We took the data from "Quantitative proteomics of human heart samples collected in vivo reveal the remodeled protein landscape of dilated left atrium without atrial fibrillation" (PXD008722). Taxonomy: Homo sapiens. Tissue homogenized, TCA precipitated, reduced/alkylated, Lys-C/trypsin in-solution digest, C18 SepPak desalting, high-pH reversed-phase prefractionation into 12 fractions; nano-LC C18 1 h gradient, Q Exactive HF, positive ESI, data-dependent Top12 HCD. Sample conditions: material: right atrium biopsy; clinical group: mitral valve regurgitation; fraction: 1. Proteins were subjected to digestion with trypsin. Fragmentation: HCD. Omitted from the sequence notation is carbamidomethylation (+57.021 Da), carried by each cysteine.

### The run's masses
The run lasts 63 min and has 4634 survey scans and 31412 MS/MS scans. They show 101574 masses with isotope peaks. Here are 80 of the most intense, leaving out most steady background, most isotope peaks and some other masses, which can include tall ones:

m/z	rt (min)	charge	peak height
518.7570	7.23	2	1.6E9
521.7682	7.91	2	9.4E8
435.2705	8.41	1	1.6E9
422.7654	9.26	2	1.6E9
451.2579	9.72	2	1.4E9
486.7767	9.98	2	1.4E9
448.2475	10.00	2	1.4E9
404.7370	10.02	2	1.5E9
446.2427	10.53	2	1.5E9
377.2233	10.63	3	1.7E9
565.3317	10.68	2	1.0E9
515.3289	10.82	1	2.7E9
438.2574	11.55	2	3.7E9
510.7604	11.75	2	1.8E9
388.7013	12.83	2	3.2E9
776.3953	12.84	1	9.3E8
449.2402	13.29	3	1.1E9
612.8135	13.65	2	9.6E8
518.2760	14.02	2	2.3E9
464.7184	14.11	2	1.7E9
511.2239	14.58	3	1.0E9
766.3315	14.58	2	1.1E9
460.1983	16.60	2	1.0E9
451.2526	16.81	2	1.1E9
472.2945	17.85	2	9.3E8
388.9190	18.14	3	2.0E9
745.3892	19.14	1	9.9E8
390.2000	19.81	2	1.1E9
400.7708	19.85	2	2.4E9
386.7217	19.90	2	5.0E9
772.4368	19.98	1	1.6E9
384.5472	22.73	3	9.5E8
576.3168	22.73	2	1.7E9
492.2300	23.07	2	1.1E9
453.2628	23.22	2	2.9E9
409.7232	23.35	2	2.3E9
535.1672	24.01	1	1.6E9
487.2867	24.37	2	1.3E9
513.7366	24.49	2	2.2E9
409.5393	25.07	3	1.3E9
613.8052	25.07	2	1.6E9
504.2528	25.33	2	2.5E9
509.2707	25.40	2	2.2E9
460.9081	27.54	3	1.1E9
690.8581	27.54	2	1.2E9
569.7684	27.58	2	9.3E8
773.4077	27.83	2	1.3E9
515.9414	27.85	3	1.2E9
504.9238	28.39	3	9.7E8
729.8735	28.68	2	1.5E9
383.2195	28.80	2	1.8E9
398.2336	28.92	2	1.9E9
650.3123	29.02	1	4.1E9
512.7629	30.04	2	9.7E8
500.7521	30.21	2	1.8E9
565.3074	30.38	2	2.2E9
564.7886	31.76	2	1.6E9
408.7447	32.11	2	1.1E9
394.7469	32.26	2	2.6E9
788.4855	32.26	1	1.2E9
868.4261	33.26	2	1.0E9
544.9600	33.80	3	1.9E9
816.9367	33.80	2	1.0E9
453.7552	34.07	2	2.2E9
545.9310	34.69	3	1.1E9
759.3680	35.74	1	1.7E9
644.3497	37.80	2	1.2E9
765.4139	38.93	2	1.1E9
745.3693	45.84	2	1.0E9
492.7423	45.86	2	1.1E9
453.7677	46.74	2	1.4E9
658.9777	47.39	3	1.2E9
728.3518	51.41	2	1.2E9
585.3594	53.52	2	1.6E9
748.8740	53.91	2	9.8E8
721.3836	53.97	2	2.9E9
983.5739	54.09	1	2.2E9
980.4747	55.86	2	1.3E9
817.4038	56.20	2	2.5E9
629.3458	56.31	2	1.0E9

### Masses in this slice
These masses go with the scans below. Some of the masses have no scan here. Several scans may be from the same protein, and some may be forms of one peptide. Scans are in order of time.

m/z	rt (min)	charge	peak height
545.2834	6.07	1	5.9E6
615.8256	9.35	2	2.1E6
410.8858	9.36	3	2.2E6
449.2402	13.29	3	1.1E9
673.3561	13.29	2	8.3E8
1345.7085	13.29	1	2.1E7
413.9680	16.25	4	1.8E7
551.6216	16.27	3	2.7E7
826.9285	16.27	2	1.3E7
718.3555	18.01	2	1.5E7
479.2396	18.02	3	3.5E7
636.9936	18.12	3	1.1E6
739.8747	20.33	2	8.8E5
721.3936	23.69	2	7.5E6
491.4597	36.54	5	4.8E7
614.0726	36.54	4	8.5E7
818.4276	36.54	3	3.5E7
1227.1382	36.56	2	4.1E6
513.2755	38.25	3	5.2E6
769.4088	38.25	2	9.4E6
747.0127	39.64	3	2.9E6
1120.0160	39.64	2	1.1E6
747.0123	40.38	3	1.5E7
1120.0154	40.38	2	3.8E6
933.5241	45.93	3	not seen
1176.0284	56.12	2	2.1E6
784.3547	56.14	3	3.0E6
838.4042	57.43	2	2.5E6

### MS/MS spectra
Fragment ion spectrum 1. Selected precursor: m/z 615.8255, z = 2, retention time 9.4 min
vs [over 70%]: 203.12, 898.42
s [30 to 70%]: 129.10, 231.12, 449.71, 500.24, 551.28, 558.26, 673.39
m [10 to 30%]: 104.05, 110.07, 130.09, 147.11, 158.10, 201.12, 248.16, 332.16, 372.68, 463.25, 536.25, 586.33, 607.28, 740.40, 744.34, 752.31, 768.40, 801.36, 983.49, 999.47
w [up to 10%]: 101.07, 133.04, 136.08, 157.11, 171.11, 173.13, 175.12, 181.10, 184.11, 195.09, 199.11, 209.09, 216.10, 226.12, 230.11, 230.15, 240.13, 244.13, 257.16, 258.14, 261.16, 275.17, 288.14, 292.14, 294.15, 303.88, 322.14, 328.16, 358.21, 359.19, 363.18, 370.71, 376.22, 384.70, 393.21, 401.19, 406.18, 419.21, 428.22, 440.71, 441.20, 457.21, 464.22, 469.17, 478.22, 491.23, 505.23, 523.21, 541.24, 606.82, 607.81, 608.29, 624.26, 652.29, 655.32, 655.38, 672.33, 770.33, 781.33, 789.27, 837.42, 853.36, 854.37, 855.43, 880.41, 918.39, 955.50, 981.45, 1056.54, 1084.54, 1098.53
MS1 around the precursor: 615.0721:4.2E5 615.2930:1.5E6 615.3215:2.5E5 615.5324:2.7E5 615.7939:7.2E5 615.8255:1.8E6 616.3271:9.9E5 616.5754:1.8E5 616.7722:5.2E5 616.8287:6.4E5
Candidate: RQGTDPISQTK [firm, 99%]
Protein: Kinesin light chain 4 (KLC4, Q9NSK0)
Annotated peaks:
m/z 101.07: Q immonium
m/z 129.10: y1-18
m/z 130.09: y1-17
m/z 147.11: y1
m/z 230.15: y2-18
m/z 248.16: y2
m/z 328.16: b6^2
m/z 358.21: y3-18
m/z 359.19: y3-17
m/z 376.22: y3
m/z 384.70: b7^2
m/z 419.21: b8-18^2
m/z 428.22: b8^2
m/z 463.25: y4
m/z 541.24: b5-17
m/z 558.26: b5
m/z 606.82: parent-18^2
m/z 655.32: b6
m/z 655.38: y6-18
m/z 673.39: y6
m/z 740.40: a7
m/z 768.40: b7
m/z 837.42: b8-18
m/z 855.43: b8
m/z 955.50: a9
m/z 983.49: b9
m/z 1056.54: a10
m/z 1084.54: b10

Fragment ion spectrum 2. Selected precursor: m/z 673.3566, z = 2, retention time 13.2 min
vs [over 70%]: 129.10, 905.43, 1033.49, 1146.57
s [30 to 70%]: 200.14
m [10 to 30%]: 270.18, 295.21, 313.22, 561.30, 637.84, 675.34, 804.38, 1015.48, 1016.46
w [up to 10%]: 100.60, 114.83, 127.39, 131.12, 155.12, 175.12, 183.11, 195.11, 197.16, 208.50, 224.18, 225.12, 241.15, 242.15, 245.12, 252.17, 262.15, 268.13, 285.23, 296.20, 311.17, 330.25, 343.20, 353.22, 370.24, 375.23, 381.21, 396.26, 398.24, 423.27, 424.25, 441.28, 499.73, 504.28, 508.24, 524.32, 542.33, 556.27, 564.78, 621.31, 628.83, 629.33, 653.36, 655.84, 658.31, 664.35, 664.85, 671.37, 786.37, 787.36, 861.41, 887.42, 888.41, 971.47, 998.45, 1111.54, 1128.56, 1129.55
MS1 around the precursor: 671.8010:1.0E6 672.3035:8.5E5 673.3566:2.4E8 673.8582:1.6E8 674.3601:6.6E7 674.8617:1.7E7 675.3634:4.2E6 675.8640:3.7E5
Candidate: AKLQTENGELSR [firm, 99%]
Protein: Myosin-7 (MYH7, P12883)
Annotated peaks:
m/z 175.12: y1
m/z 183.11: b2-17
m/z 200.14: b2
m/z 242.15: int LQ
m/z 245.12: y2-17
m/z 262.15: y2
m/z 285.23: a3
m/z 295.21: b3-18
m/z 296.20: b3-17
m/z 313.22: b3
m/z 343.20: int LQT
m/z 370.24: int KLQ
m/z 375.23: y3
m/z 423.27: b4-18
m/z 424.25: b4-17
m/z 441.28: b4
m/z 504.28: y4
m/z 508.24: y9-18^2
m/z 524.32: b5-18
m/z 542.33: b5
m/z 561.30: y5
m/z 564.78: y10-18^2
m/z 628.83: y11-18^2
m/z 629.33: y11-17^2
m/z 637.84: y11^2
m/z 653.36: b6-18
m/z 658.31: y6-17
m/z 664.35: parent-18^2
m/z 664.85: parent-17^2
m/z 671.37: b6
m/z 675.34: y6
m/z 786.37: y7-18
m/z 787.36: y7-17
m/z 804.38: y7
m/z 887.42: y8-18
m/z 888.41: y8-17
m/z 905.43: y8
m/z 971.47: b9
m/z 1015.48: y9-18
m/z 1016.46: y9-17
m/z 1033.49: y9
m/z 1128.56: y10-18
m/z 1129.55: y10-17
m/z 1146.57: y10

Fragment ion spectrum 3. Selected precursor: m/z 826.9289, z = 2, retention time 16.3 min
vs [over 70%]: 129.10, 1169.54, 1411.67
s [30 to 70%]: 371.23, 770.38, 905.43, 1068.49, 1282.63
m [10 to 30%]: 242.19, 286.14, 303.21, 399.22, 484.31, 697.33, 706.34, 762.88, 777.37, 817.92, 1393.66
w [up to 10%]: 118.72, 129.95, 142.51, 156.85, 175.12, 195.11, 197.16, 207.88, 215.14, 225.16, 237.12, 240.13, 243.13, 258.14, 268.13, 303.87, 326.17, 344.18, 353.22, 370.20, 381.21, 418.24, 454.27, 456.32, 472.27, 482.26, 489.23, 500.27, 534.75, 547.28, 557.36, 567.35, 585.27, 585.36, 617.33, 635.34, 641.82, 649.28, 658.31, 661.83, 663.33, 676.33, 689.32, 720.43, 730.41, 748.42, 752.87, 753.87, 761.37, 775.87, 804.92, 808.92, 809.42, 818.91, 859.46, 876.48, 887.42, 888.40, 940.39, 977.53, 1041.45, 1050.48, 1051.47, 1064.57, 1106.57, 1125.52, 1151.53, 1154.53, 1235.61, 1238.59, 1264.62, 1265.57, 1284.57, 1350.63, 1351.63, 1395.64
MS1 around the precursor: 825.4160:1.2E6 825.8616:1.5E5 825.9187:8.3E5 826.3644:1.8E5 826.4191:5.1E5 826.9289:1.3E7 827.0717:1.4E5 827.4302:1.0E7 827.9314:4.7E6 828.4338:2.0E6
Candidate: IKELTYQTEEDRK [firm, 99%]
Protein: Myosin-7 (MYH7, P12883)
Annotated peaks:
m/z 129.10: y1-18
m/z 215.14: int LT
m/z 225.16: b2-17
m/z 240.13: int KE-18
m/z 242.19: b2
m/z 243.13: int EL
m/z 258.14: int KE
m/z 303.21: y2
m/z 326.17: int ELT-18
m/z 344.18: int ELT
m/z 353.22: b3-18
m/z 371.23: b3
m/z 418.24: y3
m/z 456.32: a4
m/z 472.27: int KELT
m/z 484.31: b4
m/z 534.75: y8^2
m/z 547.28: y4
m/z 557.36: a5
m/z 567.35: b5-18
m/z 585.27: y9^2
m/z 585.36: b5
m/z 641.82: y10^2
m/z 658.31: y5-18
m/z 676.33: y5
m/z 697.33: y11-18^2
m/z 706.34: y11^2
m/z 720.43: a6
m/z 730.41: b6-18
m/z 748.42: b6
m/z 753.87: b12^2
m/z 761.37: y12-18^2
m/z 770.38: y12^2
m/z 777.37: y6
m/z 817.92: parent-18^2
m/z 859.46: b7-17
m/z 876.48: b7
m/z 887.42: y7-18
m/z 888.40: y7-17
m/z 905.43: y7
m/z 977.53: b8
m/z 1050.48: y8-18
m/z 1051.47: y8-17
m/z 1068.49: y8
m/z 1106.57: b9
m/z 1151.53: y9-18
m/z 1169.54: y9
m/z 1235.61: b10
m/z 1264.62: y10-18
m/z 1282.63: y10
m/z 1350.63: b11
m/z 1351.63: b11+i
m/z 1393.66: y11-18
m/z 1411.67: y11

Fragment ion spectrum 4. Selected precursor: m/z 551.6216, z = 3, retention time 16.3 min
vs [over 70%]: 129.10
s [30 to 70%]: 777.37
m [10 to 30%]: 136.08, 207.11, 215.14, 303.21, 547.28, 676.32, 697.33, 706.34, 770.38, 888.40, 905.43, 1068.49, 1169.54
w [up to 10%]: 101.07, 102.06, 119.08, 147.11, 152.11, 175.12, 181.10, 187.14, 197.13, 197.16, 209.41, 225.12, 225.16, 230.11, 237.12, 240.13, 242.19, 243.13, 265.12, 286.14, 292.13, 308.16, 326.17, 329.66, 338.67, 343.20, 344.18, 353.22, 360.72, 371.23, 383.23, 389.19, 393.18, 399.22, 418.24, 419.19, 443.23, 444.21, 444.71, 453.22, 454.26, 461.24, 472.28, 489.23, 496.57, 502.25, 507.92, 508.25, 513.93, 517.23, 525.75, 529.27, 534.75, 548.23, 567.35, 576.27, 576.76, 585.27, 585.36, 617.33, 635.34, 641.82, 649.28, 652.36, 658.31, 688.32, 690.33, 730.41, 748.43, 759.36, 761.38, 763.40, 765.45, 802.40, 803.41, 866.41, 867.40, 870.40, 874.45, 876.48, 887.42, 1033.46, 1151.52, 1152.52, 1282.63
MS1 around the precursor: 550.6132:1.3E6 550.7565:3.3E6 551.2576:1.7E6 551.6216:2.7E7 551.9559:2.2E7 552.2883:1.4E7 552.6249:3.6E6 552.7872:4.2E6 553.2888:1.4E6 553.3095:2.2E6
Same neutral mass as scan 3, at another charge and at about the same time. Recurring here: scan 3's y8, y8^2, y9, y9^2, y10, y10^2, y11^2 and y12^2.
Candidate: IKELTYQTEEDRK [firm, 99%]
Protein: Myosin-7 (MYH7, P12883)
Annotated peaks:
m/z 101.07: Q immonium
m/z 102.06: E immonium
m/z 129.10: y1-18
m/z 136.08: Y immonium
m/z 147.11: y1
m/z 152.11: y2^2
m/z 187.14: int LT-28
m/z 197.13: int LT-18
m/z 215.14: int LT
m/z 225.12: int EL-18
m/z 225.16: b2-17
m/z 230.11: int QT
m/z 237.12: int TY-28
m/z 242.19: b2
m/z 243.13: int EL
m/z 265.12: int TY
m/z 292.13: int YQ
m/z 303.21: y2
m/z 326.17: int ELT-18
m/z 329.66: y5-18^2
m/z 338.67: y5^2
m/z 344.18: int ELT
m/z 353.22: b3-18
m/z 371.23: b3
m/z 389.19: y6^2
m/z 393.18: int TYQ
m/z 418.24: y3
m/z 444.21: y7-18^2
m/z 444.71: y7-17^2
m/z 453.22: y7^2
m/z 472.28: int KELT
m/z 513.93: y12^3
m/z 525.75: y8-18^2
m/z 529.27: y4-18
m/z 534.75: y8^2
m/z 547.28: y4
m/z 567.35: b5-18
m/z 576.27: y9-18^2
m/z 576.76: y9-17^2
m/z 585.27: y9^2
m/z 585.36: b5
m/z 641.82: y10^2
m/z 658.31: y5-18
m/z 676.32: y5
m/z 697.33: y11-18^2
m/z 706.34: y11^2
m/z 730.41: b6-18
m/z 748.43: b6
m/z 759.36: y6-18
m/z 761.38: y12-18^2
m/z 770.38: y12^2
m/z 777.37: y6
m/z 876.48: b7
m/z 887.42: y7-18
m/z 888.40: y7-17
m/z 905.43: y7
m/z 1068.49: y8
m/z 1151.52: y9-18
m/z 1152.52: y9-17
m/z 1169.54: y9
m/z 1282.63: y10

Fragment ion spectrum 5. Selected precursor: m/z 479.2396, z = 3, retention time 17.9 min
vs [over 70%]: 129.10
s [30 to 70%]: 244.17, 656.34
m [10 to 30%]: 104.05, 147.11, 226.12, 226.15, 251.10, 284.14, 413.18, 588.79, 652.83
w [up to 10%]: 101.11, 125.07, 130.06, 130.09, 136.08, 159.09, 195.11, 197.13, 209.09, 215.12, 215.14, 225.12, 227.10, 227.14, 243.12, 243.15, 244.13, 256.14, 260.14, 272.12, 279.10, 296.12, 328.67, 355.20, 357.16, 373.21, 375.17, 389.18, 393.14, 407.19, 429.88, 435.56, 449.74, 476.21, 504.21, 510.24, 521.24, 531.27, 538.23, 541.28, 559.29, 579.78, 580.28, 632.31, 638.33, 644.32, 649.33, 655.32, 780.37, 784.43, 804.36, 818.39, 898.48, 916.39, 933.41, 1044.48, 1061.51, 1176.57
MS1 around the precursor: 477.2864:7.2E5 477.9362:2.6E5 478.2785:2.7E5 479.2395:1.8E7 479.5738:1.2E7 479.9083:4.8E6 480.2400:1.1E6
Candidate: MKN(deam)YNKPWEPK [firm, 99%]
Protein: ATP synthase F(0) complex subunit 8 (MT-ATP8, P03928)
Annotated peaks:
m/z 101.11: K immonium
m/z 104.05: M immonium
m/z 129.10: y1-18
m/z 130.09: y1-17
m/z 136.08: Y immonium
m/z 147.11: y1
m/z 159.09: W immonium
m/z 209.09: int EP-18
m/z 226.15: y2-18
m/z 227.10: int EP
m/z 227.14: y2-17
m/z 243.12: b2-17
m/z 243.15: int NK
m/z 244.13: int KN(deam)
m/z 244.17: y2
m/z 251.10: int N(deam)Y-28
m/z 256.14: int PW-28
m/z 260.14: b2
m/z 279.10: int N(deam)Y
m/z 284.14: int PW
m/z 328.67: y5^2
m/z 355.20: y3-18
m/z 357.16: b3-18
m/z 373.21: y3
m/z 375.17: b3
m/z 393.14: int N(deam)YN
m/z 407.19: int KN(deam)Y
m/z 413.18: int PWE
m/z 435.56: y10^3
m/z 449.74: y7^2
m/z 510.24: a4
m/z 521.24: int KN(deam)YN
m/z 531.27: y8^2
m/z 538.23: b4
m/z 541.28: y4-18
m/z 559.29: y4
m/z 579.78: y9-18^2
m/z 580.28: y9-17^2
m/z 588.79: y9^2
m/z 638.33: y5-18
m/z 644.32: y10-17^2
m/z 652.83: y10^2
m/z 656.34: y5
m/z 780.37: b6
m/z 784.43: y6
m/z 898.48: y7
m/z 1176.57: y9

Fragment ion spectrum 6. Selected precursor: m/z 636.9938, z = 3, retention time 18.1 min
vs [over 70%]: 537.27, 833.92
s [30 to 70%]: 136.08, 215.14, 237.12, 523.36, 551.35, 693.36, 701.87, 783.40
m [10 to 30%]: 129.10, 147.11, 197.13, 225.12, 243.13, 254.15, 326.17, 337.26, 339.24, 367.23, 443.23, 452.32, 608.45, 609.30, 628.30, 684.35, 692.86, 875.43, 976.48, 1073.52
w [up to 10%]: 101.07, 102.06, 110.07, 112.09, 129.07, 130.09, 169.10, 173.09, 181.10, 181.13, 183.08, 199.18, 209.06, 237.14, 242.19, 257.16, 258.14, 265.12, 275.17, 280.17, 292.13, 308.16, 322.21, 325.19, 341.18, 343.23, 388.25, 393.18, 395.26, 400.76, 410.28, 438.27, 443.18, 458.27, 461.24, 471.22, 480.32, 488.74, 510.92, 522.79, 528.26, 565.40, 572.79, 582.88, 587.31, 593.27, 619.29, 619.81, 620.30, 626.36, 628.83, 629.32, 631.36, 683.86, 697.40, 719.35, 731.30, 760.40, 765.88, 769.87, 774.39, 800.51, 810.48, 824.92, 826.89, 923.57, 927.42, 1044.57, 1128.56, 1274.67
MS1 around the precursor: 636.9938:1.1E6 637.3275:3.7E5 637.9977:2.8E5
Candidate: ELTYQTEEDRKN(deam)ILR [good, 90%]
Protein: Myosin-7 (MYH7, P12883) (or a close relative)
Annotated peaks:
m/z 101.07: Q immonium
m/z 102.06: a1
m/z 112.09: R-17 immonium
m/z 136.08: Y immonium
m/z 215.14: a2
m/z 225.12: b2-18
m/z 243.13: b2
m/z 326.17: b3-18
m/z 393.18: int TYQ
m/z 400.76: y6^2
m/z 458.27: y7^2
m/z 522.79: y8^2
m/z 587.31: y9^2
m/z 628.83: y10-18^2
m/z 629.32: y10-17^2
m/z 692.86: y11-18^2
m/z 693.36: y11-17^2
m/z 701.87: y11^2
m/z 774.39: y12-18^2
m/z 783.40: y12^2
m/z 800.51: y6
m/z 824.92: y13-18^2
m/z 833.92: y13^2
m/z 1044.57: y8
m/z 1274.67: y10

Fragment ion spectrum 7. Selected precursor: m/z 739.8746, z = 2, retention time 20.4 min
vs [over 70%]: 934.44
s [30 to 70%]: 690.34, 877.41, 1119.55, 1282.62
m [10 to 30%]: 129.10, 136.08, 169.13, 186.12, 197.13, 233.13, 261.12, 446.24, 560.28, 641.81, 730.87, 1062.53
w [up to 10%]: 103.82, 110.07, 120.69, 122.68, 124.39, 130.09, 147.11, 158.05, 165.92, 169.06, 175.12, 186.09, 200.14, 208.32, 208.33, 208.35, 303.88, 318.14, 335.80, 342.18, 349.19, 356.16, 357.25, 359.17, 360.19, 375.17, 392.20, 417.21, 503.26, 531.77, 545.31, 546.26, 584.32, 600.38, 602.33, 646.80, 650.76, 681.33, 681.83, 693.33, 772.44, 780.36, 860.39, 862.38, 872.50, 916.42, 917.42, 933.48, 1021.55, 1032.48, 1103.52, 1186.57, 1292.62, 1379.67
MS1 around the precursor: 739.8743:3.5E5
Candidate: VPYGKGPSFNQER [firm, 99%]
Protein: Protein PRRC2C (PRRC2C, Q9Y520)
Annotated peaks:
m/z 136.08: Y immonium
m/z 169.13: a2
m/z 175.12: y1
m/z 186.12: int GK
m/z 197.13: b2
m/z 233.13: int PY-28
m/z 261.12: int PY
m/z 318.14: int PYG
m/z 342.18: b3-18
m/z 349.19: int YGK
m/z 360.19: b3
m/z 417.21: b4
m/z 446.24: int PYGK
m/z 503.26: int PYGKG
m/z 531.77: y9^2
m/z 545.31: b5
m/z 546.26: y4
m/z 560.28: y10^2
m/z 584.32: b6-18
m/z 602.33: b6
m/z 641.81: y11^2
m/z 681.33: y12-18^2
m/z 681.83: y12-17^2
m/z 690.34: y12^2
m/z 693.33: y5
m/z 730.87: parent-18^2
m/z 780.36: y6
m/z 860.39: y7-17
m/z 877.41: y7
m/z 916.42: y8-18
m/z 933.48: b9
m/z 934.44: y8
m/z 1062.53: y9
m/z 1119.55: y10
m/z 1282.62: y11
m/z 1379.67: y12

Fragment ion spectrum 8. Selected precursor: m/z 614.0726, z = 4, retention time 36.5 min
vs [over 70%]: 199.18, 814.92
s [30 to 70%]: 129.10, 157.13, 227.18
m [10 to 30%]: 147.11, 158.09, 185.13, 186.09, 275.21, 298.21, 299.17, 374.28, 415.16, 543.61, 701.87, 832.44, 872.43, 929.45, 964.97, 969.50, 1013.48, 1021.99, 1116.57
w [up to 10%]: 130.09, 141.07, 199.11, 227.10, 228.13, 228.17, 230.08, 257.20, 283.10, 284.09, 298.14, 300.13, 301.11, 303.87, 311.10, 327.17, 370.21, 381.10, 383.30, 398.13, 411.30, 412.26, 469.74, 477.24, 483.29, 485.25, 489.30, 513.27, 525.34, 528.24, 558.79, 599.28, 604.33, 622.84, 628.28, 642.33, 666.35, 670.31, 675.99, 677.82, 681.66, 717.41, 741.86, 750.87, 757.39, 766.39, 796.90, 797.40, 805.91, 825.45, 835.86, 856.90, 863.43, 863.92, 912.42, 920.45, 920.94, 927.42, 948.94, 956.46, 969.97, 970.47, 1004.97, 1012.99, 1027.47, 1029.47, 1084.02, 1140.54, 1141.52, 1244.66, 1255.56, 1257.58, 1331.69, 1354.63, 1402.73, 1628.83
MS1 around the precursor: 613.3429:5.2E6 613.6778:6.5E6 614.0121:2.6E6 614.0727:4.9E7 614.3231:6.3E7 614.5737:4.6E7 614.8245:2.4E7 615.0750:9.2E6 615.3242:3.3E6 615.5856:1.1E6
Candidate: LIAINANDPEASKFHDIDDVKK [firm, 99%]
Protein: Inorganic pyrophosphatase 2, mitochondrial (PPA2, Q9H2U2)
Annotated peaks:
m/z 129.10: y1-18
m/z 130.09: y1-17
m/z 147.11: y1
m/z 157.13: int IA-28
m/z 158.09: int NA-28
m/z 185.13: int IA
m/z 186.09: int NA
m/z 199.11: int PE-28
m/z 199.18: a2
m/z 227.10: int PE
m/z 227.18: b2
m/z 228.13: int IN
m/z 228.17: int VK
m/z 230.08: int ND
m/z 257.20: y2-18
m/z 275.21: y2
m/z 298.14: int PEA
m/z 298.21: b3
m/z 299.17: int AIN
m/z 300.13: int NAN
m/z 301.11: int AND
m/z 370.21: int AINA
m/z 374.28: y3
m/z 383.30: a4
m/z 411.30: b4
m/z 412.26: int IAIN
m/z 415.16: int NAND
m/z 485.25: y8^2
m/z 489.30: y4
m/z 513.27: int PEASK
m/z 525.34: b5
m/z 543.61: y14^3
m/z 558.79: y9^2
m/z 604.33: y5
m/z 622.84: y10^2
m/z 666.35: y11^2
m/z 681.66: y18^3
m/z 701.87: y12^2
m/z 717.41: y6
m/z 757.39: y13-18^2
m/z 766.39: y13^2
m/z 805.91: y14-18^2
m/z 814.92: y14^2
m/z 825.45: b8
m/z 832.44: y7
m/z 863.43: y15-18^2
m/z 863.92: y15-17^2
m/z 872.43: y15^2
m/z 920.45: y16-18^2
m/z 920.94: y16-17^2
m/z 929.45: y16^2
m/z 956.46: y17-17^2
m/z 964.97: y17^2
m/z 969.50: y8
m/z 1012.99: y18-18^2
m/z 1013.48: y18-17^2
m/z 1021.99: y18^2
m/z 1116.57: y9
m/z 1244.66: y10
m/z 1331.69: y11
m/z 1402.73: y12
m/z 1628.83: y14

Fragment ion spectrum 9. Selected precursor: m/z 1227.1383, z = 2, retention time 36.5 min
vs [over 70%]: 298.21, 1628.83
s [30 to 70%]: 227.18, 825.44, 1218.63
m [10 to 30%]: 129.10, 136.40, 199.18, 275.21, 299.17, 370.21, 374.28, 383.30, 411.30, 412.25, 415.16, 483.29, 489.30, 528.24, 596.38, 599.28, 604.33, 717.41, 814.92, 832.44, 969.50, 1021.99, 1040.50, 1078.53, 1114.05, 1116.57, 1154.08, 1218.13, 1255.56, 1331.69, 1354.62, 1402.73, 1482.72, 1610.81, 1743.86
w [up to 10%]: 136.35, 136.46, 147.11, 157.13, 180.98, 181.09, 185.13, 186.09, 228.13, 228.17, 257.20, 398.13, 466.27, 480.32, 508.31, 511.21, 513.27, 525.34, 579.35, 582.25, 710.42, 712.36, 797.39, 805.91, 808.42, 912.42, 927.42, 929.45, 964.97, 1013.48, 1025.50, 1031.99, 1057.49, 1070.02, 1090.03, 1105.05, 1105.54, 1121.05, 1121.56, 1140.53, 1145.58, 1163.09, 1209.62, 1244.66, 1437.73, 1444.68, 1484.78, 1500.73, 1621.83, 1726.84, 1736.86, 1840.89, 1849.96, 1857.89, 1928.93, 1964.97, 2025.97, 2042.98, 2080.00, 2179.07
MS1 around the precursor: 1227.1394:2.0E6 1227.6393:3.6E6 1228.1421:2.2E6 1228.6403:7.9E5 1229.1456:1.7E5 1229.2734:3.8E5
Same neutral mass as scan 8, at another charge and at about the same time. Recurring here: that scan's y10, y11, y12, y14, y14^2, y16^2, y17^2 and y18^2.
Candidate: LIAINANDPEASKFHDIDDVKK [firm, 99%]
Protein: Inorganic pyrophosphatase 2, mitochondrial (PPA2, Q9H2U2)
Annotated peaks:
m/z 129.10: y1-18
m/z 147.11: y1
m/z 157.13: int IA-28
m/z 185.13: int IA
m/z 186.09: int NA
m/z 199.18: a2
m/z 227.18: b2
m/z 228.13: int IN
m/z 228.17: int VK
m/z 257.20: y2-18
m/z 275.21: y2
m/z 298.21: b3
m/z 299.17: int AIN
m/z 370.21: int AINA
m/z 374.28: y3
m/z 383.30: a4
m/z 411.30: b4
m/z 412.25: int IAIN
m/z 415.16: int NAND
m/z 489.30: y4
m/z 508.31: b5-17
m/z 513.27: int PEASK
m/z 525.34: b5
m/z 579.35: b6-17
m/z 596.38: b6
m/z 604.33: y5
m/z 710.42: b7
m/z 717.41: y6
m/z 805.91: y14-18^2
m/z 808.42: b8-17
m/z 814.92: y14^2
m/z 825.44: b8
m/z 832.44: y7
m/z 929.45: y16^2
m/z 964.97: y17^2
m/z 969.50: y8
m/z 1013.48: y18-17^2
m/z 1021.99: y18^2
m/z 1031.99: b19-17^2
m/z 1040.50: b19^2
m/z 1070.02: y19-17^2
m/z 1078.53: y19^2
m/z 1090.03: b20^2
m/z 1105.05: y20-18^2
m/z 1105.54: b11-17
m/z 1114.05: y20^2
m/z 1116.57: y9
m/z 1145.58: b21-17^2
m/z 1154.08: b21^2
m/z 1209.62: b12
m/z 1218.13: parent-18^2
m/z 1218.63: parent-17^2
m/z 1244.66: y10
m/z 1331.69: y11
m/z 1402.73: y12
m/z 1484.78: b14
m/z 1610.81: y14-18
m/z 1621.83: b15
m/z 1628.83: y14
m/z 1726.84: y15-17
m/z 1736.86: b16
m/z 1743.86: y15
m/z 1849.96: b17
m/z 1857.89: y16
m/z 1928.93: y17
m/z 1964.97: b18
m/z 2042.98: y18
m/z 2080.00: b19
m/z 2179.07: b20

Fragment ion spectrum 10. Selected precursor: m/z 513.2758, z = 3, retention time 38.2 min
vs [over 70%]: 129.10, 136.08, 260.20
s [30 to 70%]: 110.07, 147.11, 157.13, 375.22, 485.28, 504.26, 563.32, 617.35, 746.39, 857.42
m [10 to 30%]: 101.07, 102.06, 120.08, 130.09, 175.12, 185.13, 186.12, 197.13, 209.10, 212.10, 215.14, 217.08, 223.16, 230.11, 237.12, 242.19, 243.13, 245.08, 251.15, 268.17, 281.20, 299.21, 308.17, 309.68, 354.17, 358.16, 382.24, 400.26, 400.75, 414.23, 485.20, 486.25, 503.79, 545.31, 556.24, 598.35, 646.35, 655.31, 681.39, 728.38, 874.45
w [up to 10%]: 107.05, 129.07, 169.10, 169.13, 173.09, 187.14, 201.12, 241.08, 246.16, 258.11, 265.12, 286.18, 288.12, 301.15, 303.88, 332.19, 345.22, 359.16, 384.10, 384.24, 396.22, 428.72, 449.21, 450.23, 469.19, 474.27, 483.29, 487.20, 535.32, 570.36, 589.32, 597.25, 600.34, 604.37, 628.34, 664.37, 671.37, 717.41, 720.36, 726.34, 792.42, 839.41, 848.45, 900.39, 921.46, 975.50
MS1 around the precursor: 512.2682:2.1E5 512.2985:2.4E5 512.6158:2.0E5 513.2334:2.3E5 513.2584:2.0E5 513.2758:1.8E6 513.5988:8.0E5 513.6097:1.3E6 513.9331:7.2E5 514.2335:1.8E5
Candidate: GKLTYTQQ(deam)LEDLK [firm, 99%]
Protein: Myosin-7 (MYH7, P12883)
Annotated peaks:
m/z 101.07: Q immonium
m/z 102.06: E immonium
m/z 129.10: y1-18
m/z 130.09: y1-17
m/z 136.08: Y immonium
m/z 147.11: y1
m/z 169.10: b2-17
m/z 186.12: b2
m/z 187.14: int LT-28
m/z 197.13: int LT-18
m/z 212.10: int TQ-18
m/z 215.14: int LT
m/z 217.08: int ED-28
m/z 230.11: int TQ
m/z 237.12: int TY-28
m/z 242.19: y2-18
m/z 243.13: int Q(deam)L
m/z 245.08: int ED
m/z 258.11: int QQ(deam)
m/z 260.20: y2
m/z 265.12: int TY
m/z 281.20: b3-18
m/z 299.21: b3
m/z 358.16: int LED
m/z 359.16: int TQQ(deam)
m/z 375.22: y3
m/z 382.24: b4-18
m/z 400.26: b4
m/z 428.72: y7-18^2
m/z 486.25: y4-18
m/z 487.20: int Q(deam)LED
m/z 504.26: y4
m/z 535.32: a5
m/z 545.31: b5-18
m/z 563.32: b5
m/z 617.35: y5
m/z 646.35: b6-18
m/z 664.37: b6
m/z 728.38: y6-18
m/z 746.39: y6
m/z 792.42: b7
m/z 857.42: y7-17
m/z 874.45: y7
m/z 921.46: b8
m/z 975.50: y8

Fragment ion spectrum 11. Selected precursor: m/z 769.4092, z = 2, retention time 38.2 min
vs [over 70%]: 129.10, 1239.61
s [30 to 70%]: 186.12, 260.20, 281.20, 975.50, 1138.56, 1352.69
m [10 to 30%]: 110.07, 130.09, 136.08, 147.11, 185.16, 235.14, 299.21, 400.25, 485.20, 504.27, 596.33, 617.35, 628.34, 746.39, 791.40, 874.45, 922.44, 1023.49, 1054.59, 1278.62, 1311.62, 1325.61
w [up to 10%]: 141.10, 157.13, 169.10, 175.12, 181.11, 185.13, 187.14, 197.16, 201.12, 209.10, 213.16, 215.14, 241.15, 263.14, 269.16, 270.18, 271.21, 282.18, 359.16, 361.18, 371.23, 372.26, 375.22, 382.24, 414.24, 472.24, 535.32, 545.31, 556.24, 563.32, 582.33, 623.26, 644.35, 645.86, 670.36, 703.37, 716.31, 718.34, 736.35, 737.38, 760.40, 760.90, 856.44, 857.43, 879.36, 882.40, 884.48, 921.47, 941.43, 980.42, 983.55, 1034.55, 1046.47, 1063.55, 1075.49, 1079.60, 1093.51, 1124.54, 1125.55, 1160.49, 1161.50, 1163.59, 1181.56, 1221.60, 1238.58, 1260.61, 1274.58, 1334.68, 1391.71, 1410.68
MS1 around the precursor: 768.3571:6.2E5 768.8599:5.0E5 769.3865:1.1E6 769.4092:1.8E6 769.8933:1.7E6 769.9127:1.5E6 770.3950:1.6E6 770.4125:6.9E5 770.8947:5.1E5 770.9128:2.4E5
The same neutral mass as scan 10, at another charge and at about the same time. The peaks in common include scan 10's y1, y2, y3, y4, y5, y6, y7 and y8.
Candidate: GKLTYTQQ(deam)LEDLK [firm, 98%]
Protein: Myosin-7 (MYH7, P12883)
Annotated peaks:
m/z 129.10: y1-18
m/z 130.09: y1-17
m/z 136.08: Y immonium
m/z 147.11: y1
m/z 169.10: b2-17
m/z 186.12: b2
m/z 187.14: int LT-28
m/z 215.14: int LT
m/z 260.20: y2
m/z 271.21: a3
m/z 281.20: b3-18
m/z 282.18: b3-17
m/z 299.21: b3
m/z 359.16: int TQQ(deam)
m/z 372.26: a4
m/z 375.22: y3
m/z 382.24: b4-18
m/z 400.25: b4
m/z 472.24: int TQQ(deam)L
m/z 504.27: y4
m/z 535.32: a5
m/z 545.31: b5-18
m/z 563.32: b5
m/z 617.35: y5
m/z 746.39: y6
m/z 760.40: parent-18^2
m/z 760.90: parent-17^2
m/z 856.44: y7-18
m/z 857.43: y7-17
m/z 874.45: y7
m/z 921.47: b8
m/z 975.50: y8
m/z 1034.55: b9
m/z 1138.56: y9
m/z 1163.59: b10
m/z 1221.60: y10-18
m/z 1239.61: y10
m/z 1260.61: b11-18
m/z 1278.62: b11
m/z 1334.68: y11-18
m/z 1352.69: y11
m/z 1391.71: b12

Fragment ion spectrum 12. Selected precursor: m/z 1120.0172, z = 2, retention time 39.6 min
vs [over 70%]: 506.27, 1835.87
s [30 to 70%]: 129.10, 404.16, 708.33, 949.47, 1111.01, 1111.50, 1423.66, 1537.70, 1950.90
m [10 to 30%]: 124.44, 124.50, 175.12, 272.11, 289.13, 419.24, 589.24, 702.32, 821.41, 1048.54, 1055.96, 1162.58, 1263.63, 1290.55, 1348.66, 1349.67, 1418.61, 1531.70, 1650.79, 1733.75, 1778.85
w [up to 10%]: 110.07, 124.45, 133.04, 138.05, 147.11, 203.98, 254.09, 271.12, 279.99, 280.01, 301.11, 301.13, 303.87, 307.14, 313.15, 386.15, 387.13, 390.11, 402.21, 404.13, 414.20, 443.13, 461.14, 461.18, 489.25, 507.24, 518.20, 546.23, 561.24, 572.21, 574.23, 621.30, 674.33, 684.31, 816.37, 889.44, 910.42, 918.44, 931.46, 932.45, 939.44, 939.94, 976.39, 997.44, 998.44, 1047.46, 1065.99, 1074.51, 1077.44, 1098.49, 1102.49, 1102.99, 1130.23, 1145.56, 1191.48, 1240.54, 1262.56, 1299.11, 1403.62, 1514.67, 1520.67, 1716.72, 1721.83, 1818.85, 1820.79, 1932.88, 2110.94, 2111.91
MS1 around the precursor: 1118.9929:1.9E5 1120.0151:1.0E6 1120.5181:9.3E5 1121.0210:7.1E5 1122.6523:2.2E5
Candidate: KCN(deam)GGAINCTNVQISDSPFR [firm, 99%]
Protein: Inorganic pyrophosphatase 2, mitochondrial (PPA2, Q9H2U2)
Annotated peaks:
m/z 133.04: C(cam) immonium
m/z 175.12: y1
m/z 271.12: b2-18
m/z 272.11: b2-17
m/z 289.13: b2
m/z 301.11: int N(deam)GGA
m/z 386.15: b3-18
m/z 387.13: b3-17
m/z 390.11: int CN(deam)GG
m/z 402.21: y3-17
m/z 404.16: b3
m/z 419.24: y3
m/z 461.18: b4
m/z 489.25: y4-17
m/z 506.27: y4
m/z 518.20: b5
m/z 561.24: a6
m/z 572.21: b6-17
m/z 589.24: b6
m/z 621.30: y5
m/z 674.33: a7
m/z 684.31: b7-18
m/z 702.32: b7
m/z 708.33: y6
m/z 816.37: b8
m/z 821.41: y7
m/z 918.44: y17^2
m/z 931.46: y8-18
m/z 932.45: y8-17
m/z 949.47: y8
m/z 976.39: b9
m/z 1047.46: y19-17^2
m/z 1048.54: y9
m/z 1055.96: y19^2
m/z 1077.44: b10
m/z 1111.01: parent-18^2
m/z 1111.50: parent-17^2
m/z 1145.56: y10-17
m/z 1162.58: y10
m/z 1191.48: b11
m/z 1262.56: a12
m/z 1263.63: y11
m/z 1290.55: b12
m/z 1418.61: b13
m/z 1423.66: y12
m/z 1514.67: b14-17
m/z 1520.67: y13-17
m/z 1531.70: b14
m/z 1537.70: y13
m/z 1650.79: y14
m/z 1716.72: b16-17
m/z 1721.83: y15
m/z 1733.75: b16
m/z 1778.85: y16
m/z 1818.85: y17-17
m/z 1820.79: b17
m/z 1835.87: y17
m/z 1932.88: y18-18
m/z 1950.90: y18
m/z 2110.94: y19

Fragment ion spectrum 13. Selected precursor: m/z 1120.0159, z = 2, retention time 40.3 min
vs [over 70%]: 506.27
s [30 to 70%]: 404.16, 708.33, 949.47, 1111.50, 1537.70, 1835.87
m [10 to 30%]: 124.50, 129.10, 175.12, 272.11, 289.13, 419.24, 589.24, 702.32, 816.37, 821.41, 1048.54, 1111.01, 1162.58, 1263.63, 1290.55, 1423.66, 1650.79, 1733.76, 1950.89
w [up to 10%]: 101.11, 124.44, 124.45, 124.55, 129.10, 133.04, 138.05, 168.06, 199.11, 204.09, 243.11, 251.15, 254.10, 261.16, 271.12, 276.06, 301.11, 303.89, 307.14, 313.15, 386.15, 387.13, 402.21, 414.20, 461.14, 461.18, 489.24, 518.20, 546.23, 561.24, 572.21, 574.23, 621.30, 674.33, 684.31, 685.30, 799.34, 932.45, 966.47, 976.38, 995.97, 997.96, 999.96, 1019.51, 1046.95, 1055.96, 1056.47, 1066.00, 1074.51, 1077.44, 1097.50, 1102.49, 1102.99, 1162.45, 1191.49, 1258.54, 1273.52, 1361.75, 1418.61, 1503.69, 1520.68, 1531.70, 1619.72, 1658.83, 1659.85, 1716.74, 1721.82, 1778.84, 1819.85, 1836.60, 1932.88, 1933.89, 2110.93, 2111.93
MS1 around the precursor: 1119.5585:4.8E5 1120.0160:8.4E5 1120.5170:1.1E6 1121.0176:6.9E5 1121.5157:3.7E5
Same precursor as scan 12. The peaks in common include that scan's y13, y14, y15, y16, y17, y18, y19 and y19^2.
Candidate: KCN(deam)GGAINCTNVQISDSPFR [firm, 99%]
Protein: Inorganic pyrophosphatase 2, mitochondrial (PPA2, Q9H2U2)
Annotated peaks:
m/z 101.11: a1
m/z 133.04: C(cam) immonium
m/z 175.12: y1
m/z 271.12: b2-18
m/z 272.11: b2-17
m/z 276.06: int CN(deam)
m/z 289.13: b2
m/z 301.11: int N(deam)GGA
m/z 386.15: b3-18
m/z 387.13: b3-17
m/z 402.21: y3-17
m/z 404.16: b3
m/z 419.24: y3
m/z 461.18: b4
m/z 489.24: y4-17
m/z 506.27: y4
m/z 518.20: b5
m/z 561.24: a6
m/z 572.21: b6-17
m/z 589.24: b6
m/z 621.30: y5
m/z 674.33: a7
m/z 684.31: b7-18
m/z 685.30: b7-17
m/z 702.32: b7
m/z 708.33: y6
m/z 799.34: b8-17
m/z 816.37: b8
m/z 821.41: y7
m/z 932.45: y8-17
m/z 949.47: y8
m/z 1046.95: y19-18^2
m/z 1048.54: y9
m/z 1055.96: y19^2
m/z 1056.47: y19^2+i
m/z 1077.44: b10
m/z 1111.01: parent-18^2
m/z 1111.50: parent-17^2
m/z 1162.58: y10
m/z 1191.49: b11
m/z 1263.63: y11
m/z 1290.55: b12
m/z 1418.61: b13
m/z 1423.66: y12
m/z 1520.68: y13-17
m/z 1531.70: b14
m/z 1537.70: y13
m/z 1650.79: y14
m/z 1716.74: b16-17
m/z 1721.82: y15
m/z 1733.76: b16
m/z 1778.84: y16
m/z 1835.87: y17
m/z 1932.88: y18-18
m/z 1950.89: y18
m/z 2110.93: y19
m/z 2111.93: y19+i

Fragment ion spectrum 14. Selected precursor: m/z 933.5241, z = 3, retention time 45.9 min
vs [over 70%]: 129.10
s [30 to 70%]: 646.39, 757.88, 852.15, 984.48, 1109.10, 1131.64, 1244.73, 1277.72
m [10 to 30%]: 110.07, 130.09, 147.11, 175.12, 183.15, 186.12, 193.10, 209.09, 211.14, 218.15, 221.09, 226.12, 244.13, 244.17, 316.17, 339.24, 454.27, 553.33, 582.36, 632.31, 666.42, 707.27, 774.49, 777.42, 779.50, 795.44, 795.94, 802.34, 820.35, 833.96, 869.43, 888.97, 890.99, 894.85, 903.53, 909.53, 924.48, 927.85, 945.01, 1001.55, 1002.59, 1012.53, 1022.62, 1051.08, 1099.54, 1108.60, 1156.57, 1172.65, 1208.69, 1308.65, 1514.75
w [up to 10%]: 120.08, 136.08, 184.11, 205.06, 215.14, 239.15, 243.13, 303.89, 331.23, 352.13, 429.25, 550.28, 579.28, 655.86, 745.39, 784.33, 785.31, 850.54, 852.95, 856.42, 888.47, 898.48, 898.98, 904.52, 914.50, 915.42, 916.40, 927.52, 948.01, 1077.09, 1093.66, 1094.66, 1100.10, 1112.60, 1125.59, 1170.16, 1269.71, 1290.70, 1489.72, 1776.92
Candidate: DKPLKDVIIADCGKIEVEKPFAIAK with an M+1 precursor [firm, 99%]
Protein: Peptidyl-prolyl cis-trans isomerase B (PPIB, P23284)
Annotated peaks:
m/z 120.08: F immonium
m/z 129.10: y1-18
m/z 130.09: y1-17
m/z 147.11: y1
m/z 183.15: int PL-28
m/z 186.12: int GK
m/z 211.14: int PL
m/z 215.14: int IE-28
m/z 218.15: y2
m/z 226.12: b2-18
m/z 243.13: int IE
m/z 244.13: b2
m/z 316.17: int PFA
m/z 331.23: y3
m/z 339.24: int KPL
m/z 429.25: int PFAI
m/z 454.27: b4
m/z 553.33: int PLKDV
m/z 582.36: b5
m/z 646.39: y6
m/z 666.42: int PLKDVI
m/z 774.49: y7
m/z 777.42: b14^2
m/z 795.44: y14^2
m/z 795.94: y14^2+i
m/z 833.96: b15^2
m/z 852.15: y23^3
m/z 852.95: y15^2
m/z 888.47: y16^2
m/z 888.97: y16^2+i
m/z 894.85: y24^3
m/z 898.48: b16^2
m/z 898.98: b16^2+i
m/z 903.53: y8
m/z 909.53: b8
m/z 927.52: parent-17^3
m/z 927.85: parent-17^3+i
m/z 945.01: y17^2
m/z 948.01: b17^2
m/z 1001.55: y18^2
m/z 1002.59: y9
m/z 1012.53: b18^2
m/z 1022.62: b9
m/z 1051.08: y19^2
m/z 1093.66: b10
m/z 1094.66: b10+i
m/z 1100.10: y20-17^2
m/z 1108.60: y20^2
m/z 1109.10: y20^2+i
m/z 1131.64: y10
m/z 1172.65: y21^2
m/z 1208.69: b11
m/z 1244.73: y11
m/z 1277.72: y23^2
m/z 1290.70: b23^2

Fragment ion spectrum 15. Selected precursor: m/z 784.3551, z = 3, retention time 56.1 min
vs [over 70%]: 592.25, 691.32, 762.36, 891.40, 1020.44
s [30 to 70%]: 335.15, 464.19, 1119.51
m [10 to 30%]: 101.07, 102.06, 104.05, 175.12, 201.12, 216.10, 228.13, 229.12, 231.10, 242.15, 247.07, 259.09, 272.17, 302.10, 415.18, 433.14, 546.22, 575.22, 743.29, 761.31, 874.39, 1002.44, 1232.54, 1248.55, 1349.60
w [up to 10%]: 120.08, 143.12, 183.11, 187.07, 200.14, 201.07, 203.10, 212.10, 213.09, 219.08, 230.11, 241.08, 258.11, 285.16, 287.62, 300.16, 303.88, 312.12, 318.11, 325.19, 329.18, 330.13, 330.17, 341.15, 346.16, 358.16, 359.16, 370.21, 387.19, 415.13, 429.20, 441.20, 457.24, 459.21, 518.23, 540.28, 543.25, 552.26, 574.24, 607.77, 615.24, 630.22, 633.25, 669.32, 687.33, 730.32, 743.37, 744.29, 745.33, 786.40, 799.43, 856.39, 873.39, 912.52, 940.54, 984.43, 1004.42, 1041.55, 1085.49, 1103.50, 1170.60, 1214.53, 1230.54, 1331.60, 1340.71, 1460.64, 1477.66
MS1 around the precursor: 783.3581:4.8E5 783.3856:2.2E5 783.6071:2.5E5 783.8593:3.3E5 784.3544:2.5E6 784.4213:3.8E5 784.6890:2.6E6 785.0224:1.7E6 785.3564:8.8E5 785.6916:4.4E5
Candidate: MDADLSQLQTEVEEAVQECR [firm, 99%]
Protein: Myosin-7 (MYH7, P12883)
Annotated peaks:
m/z 101.07: Q immonium
m/z 102.06: E immonium
m/z 104.05: M immonium
m/z 175.12: y1
m/z 183.11: int LS-18
m/z 187.07: int DA
m/z 200.14: int VQ-28
m/z 201.12: int LS
m/z 203.10: int TE-28
m/z 212.10: int QT-18
m/z 213.09: int TE-18
m/z 216.10: int SQ
m/z 219.08: a2
m/z 228.13: int VQ
m/z 229.12: int DL
m/z 230.11: int QT
m/z 231.10: int TE
m/z 241.08: int EE-18
m/z 242.15: int QL
m/z 247.07: b2
m/z 258.11: int QE
m/z 259.09: int EE
m/z 287.62: y4-18^2
m/z 300.16: int ADL
m/z 302.10: int DAD
m/z 312.12: int EEA-18
m/z 318.11: b3
m/z 329.18: int LSQ
m/z 330.13: int EEA
m/z 330.17: int TEV
m/z 335.15: y2
m/z 341.15: int QTE-18
m/z 346.16: y5^2
m/z 358.16: int EVE
m/z 359.16: int QTE
m/z 370.21: int QLQ
m/z 387.19: int ADLS
m/z 415.13: b4-18
m/z 415.18: int DADL
m/z 429.20: int VEEA
m/z 433.14: b4
m/z 457.24: int SQLQ
m/z 459.21: int TEVE
m/z 464.19: y3
m/z 518.23: a5
m/z 546.22: b5
m/z 574.24: y4-18
m/z 575.22: y4-17
m/z 592.25: y4
m/z 615.24: b6-18
m/z 633.25: b6
m/z 691.32: y5
m/z 730.32: y12-18^2
m/z 744.29: b7-17
m/z 745.33: y6-17
m/z 761.31: b7
m/z 762.36: y6
m/z 856.39: b8-18
m/z 873.39: y7-18
m/z 874.39: b8
m/z 891.40: y7
m/z 1020.44: y8
m/z 1085.49: b10-18
m/z 1103.50: b10
m/z 1119.51: y9
m/z 1214.53: b11-18
m/z 1230.54: y10-18
m/z 1232.54: b11
m/z 1248.55: y10
m/z 1331.60: b12
m/z 1349.60: y11
m/z 1477.66: y12

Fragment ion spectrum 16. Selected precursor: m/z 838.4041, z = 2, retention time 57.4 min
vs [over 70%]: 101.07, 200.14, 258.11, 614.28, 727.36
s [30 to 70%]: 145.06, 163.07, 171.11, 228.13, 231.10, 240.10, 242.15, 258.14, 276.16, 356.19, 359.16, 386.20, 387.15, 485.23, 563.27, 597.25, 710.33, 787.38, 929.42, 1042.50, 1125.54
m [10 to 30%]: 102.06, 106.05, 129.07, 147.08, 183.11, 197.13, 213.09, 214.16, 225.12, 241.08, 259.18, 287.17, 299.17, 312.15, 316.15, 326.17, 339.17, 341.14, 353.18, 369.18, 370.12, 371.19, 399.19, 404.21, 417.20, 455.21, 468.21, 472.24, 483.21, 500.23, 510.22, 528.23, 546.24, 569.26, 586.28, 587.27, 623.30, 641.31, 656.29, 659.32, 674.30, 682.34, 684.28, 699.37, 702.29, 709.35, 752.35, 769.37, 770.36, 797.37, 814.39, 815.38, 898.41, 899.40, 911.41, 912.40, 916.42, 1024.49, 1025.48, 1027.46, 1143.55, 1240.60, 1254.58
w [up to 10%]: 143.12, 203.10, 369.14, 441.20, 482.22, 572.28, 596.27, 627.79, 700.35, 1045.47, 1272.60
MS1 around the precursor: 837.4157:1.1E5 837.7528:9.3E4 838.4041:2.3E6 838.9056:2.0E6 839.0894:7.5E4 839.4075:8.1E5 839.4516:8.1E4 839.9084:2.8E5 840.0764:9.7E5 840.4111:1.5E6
Candidate: NLQEEISDLTEQLGS [firm, 99%]
Protein: Myosin-7 (MYH7, P12883)
Annotated peaks:
m/z 101.07: Q immonium
m/z 102.06: E immonium
m/z 106.05: y1
m/z 143.12: int LG-28
m/z 145.06: y2-18
m/z 163.07: y2
m/z 171.11: int LG
m/z 200.14: a2
m/z 203.10: int TE-28
m/z 213.09: int TE-18
m/z 214.16: int LQ-28
m/z 228.13: b2
m/z 231.10: int TE
m/z 240.10: int QE-18
m/z 242.15: int LQ
m/z 258.11: int QE
m/z 258.14: y3-18
m/z 276.16: y3
m/z 299.17: int QLG
m/z 316.15: int ISD
m/z 339.17: b3-17
m/z 341.14: int TEQ-18
m/z 353.18: int LQE-18
m/z 356.19: b3
m/z 359.16: int TEQ
m/z 369.14: int QEE-18
m/z 371.19: int LQE
m/z 386.20: y4-18
m/z 387.15: int QEE
m/z 404.21: y4
m/z 417.20: int SDLT
m/z 468.21: b4-17
m/z 472.24: int LTEQ
m/z 485.23: b4
m/z 500.23: int LQEE
m/z 586.28: a5
m/z 596.27: b5-18
m/z 597.25: b5-17
m/z 614.28: b5
m/z 699.37: a6
m/z 709.35: b6-18
m/z 710.33: b6-17
m/z 727.36: b6
m/z 797.37: b7-17
m/z 814.39: b7
m/z 911.41: b8-18
m/z 912.40: b8-17
m/z 929.42: b8
m/z 1024.49: b9-18
m/z 1025.48: b9-17
m/z 1042.50: b9
m/z 1125.54: b10-18
m/z 1143.55: b10
m/z 1254.58: b11-18
m/z 1272.60: b11

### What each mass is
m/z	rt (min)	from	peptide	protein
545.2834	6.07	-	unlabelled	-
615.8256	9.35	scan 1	RQGTDPISQTK	KLC4
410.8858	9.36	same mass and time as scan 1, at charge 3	RQGTDPISQTK	KLC4
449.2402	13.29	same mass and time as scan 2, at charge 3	AKLQTENGELSR	MYH7
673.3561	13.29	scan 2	AKLQTENGELSR	MYH7
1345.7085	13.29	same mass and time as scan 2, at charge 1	AKLQTENGELSR	MYH7
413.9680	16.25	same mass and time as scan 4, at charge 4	IKELTYQTEEDRK	MYH7
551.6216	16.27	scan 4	IKELTYQTEEDRK	MYH7
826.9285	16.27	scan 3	IKELTYQTEEDRK	MYH7
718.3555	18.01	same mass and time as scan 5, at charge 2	MKN(deam)YNKPWEPK	MT-ATP8
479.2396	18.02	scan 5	MKN(deam)YNKPWEPK	MT-ATP8
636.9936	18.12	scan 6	ELTYQTEEDRKN(deam)ILR	MYH7 (or a close relative)
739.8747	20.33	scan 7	VPYGKGPSFNQER	PRRC2C
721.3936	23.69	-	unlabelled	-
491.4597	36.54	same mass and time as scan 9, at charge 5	LIAINANDPEASKFHDIDDVKK	PPA2
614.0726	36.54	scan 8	LIAINANDPEASKFHDIDDVKK	PPA2
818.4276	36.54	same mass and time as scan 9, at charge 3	LIAINANDPEASKFHDIDDVKK	PPA2
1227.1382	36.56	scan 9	LIAINANDPEASKFHDIDDVKK	PPA2
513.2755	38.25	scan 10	GKLTYTQQ(deam)LEDLK	MYH7
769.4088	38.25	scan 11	GKLTYTQQ(deam)LEDLK	MYH7
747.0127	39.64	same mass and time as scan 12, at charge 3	KCN(deam)GGAINCTNVQISDSPFR	PPA2
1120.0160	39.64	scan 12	KCN(deam)GGAINCTNVQISDSPFR	PPA2
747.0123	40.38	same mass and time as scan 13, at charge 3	KCN(deam)GGAINCTNVQISDSPFR	PPA2
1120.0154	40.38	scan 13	KCN(deam)GGAINCTNVQISDSPFR	PPA2
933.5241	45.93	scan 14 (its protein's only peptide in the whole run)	DKPLKDVIIADCGKIEVEKPFAIAK with an M+1 precursor	PPIB (rests on one peptide)
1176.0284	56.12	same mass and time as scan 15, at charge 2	MDADLSQLQTEVEEAVQECR	MYH7
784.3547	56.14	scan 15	MDADLSQLQTEVEEAVQECR	MYH7
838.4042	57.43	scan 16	NLQEEISDLTEQLGS	MYH7

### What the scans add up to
- Scans 2, 3, 4, 6, 10, 11, 15 and 16: 6 peptides of Myosin-7 (MYH7, P12883). These scans cover residues 1278-1289, 1304-1316, 1504-1518, 1730-1749 and 1847-1863 of its 1935 residues. 1 of the peptides could also come from a close relative.
- Scans 8, 9, 12 and 13: 2 peptides of Inorganic pyrophosphatase 2, mitochondrial (PPA2, Q9H2U2). These scans cover residues 204-225 and 282-301 of its 334 residues.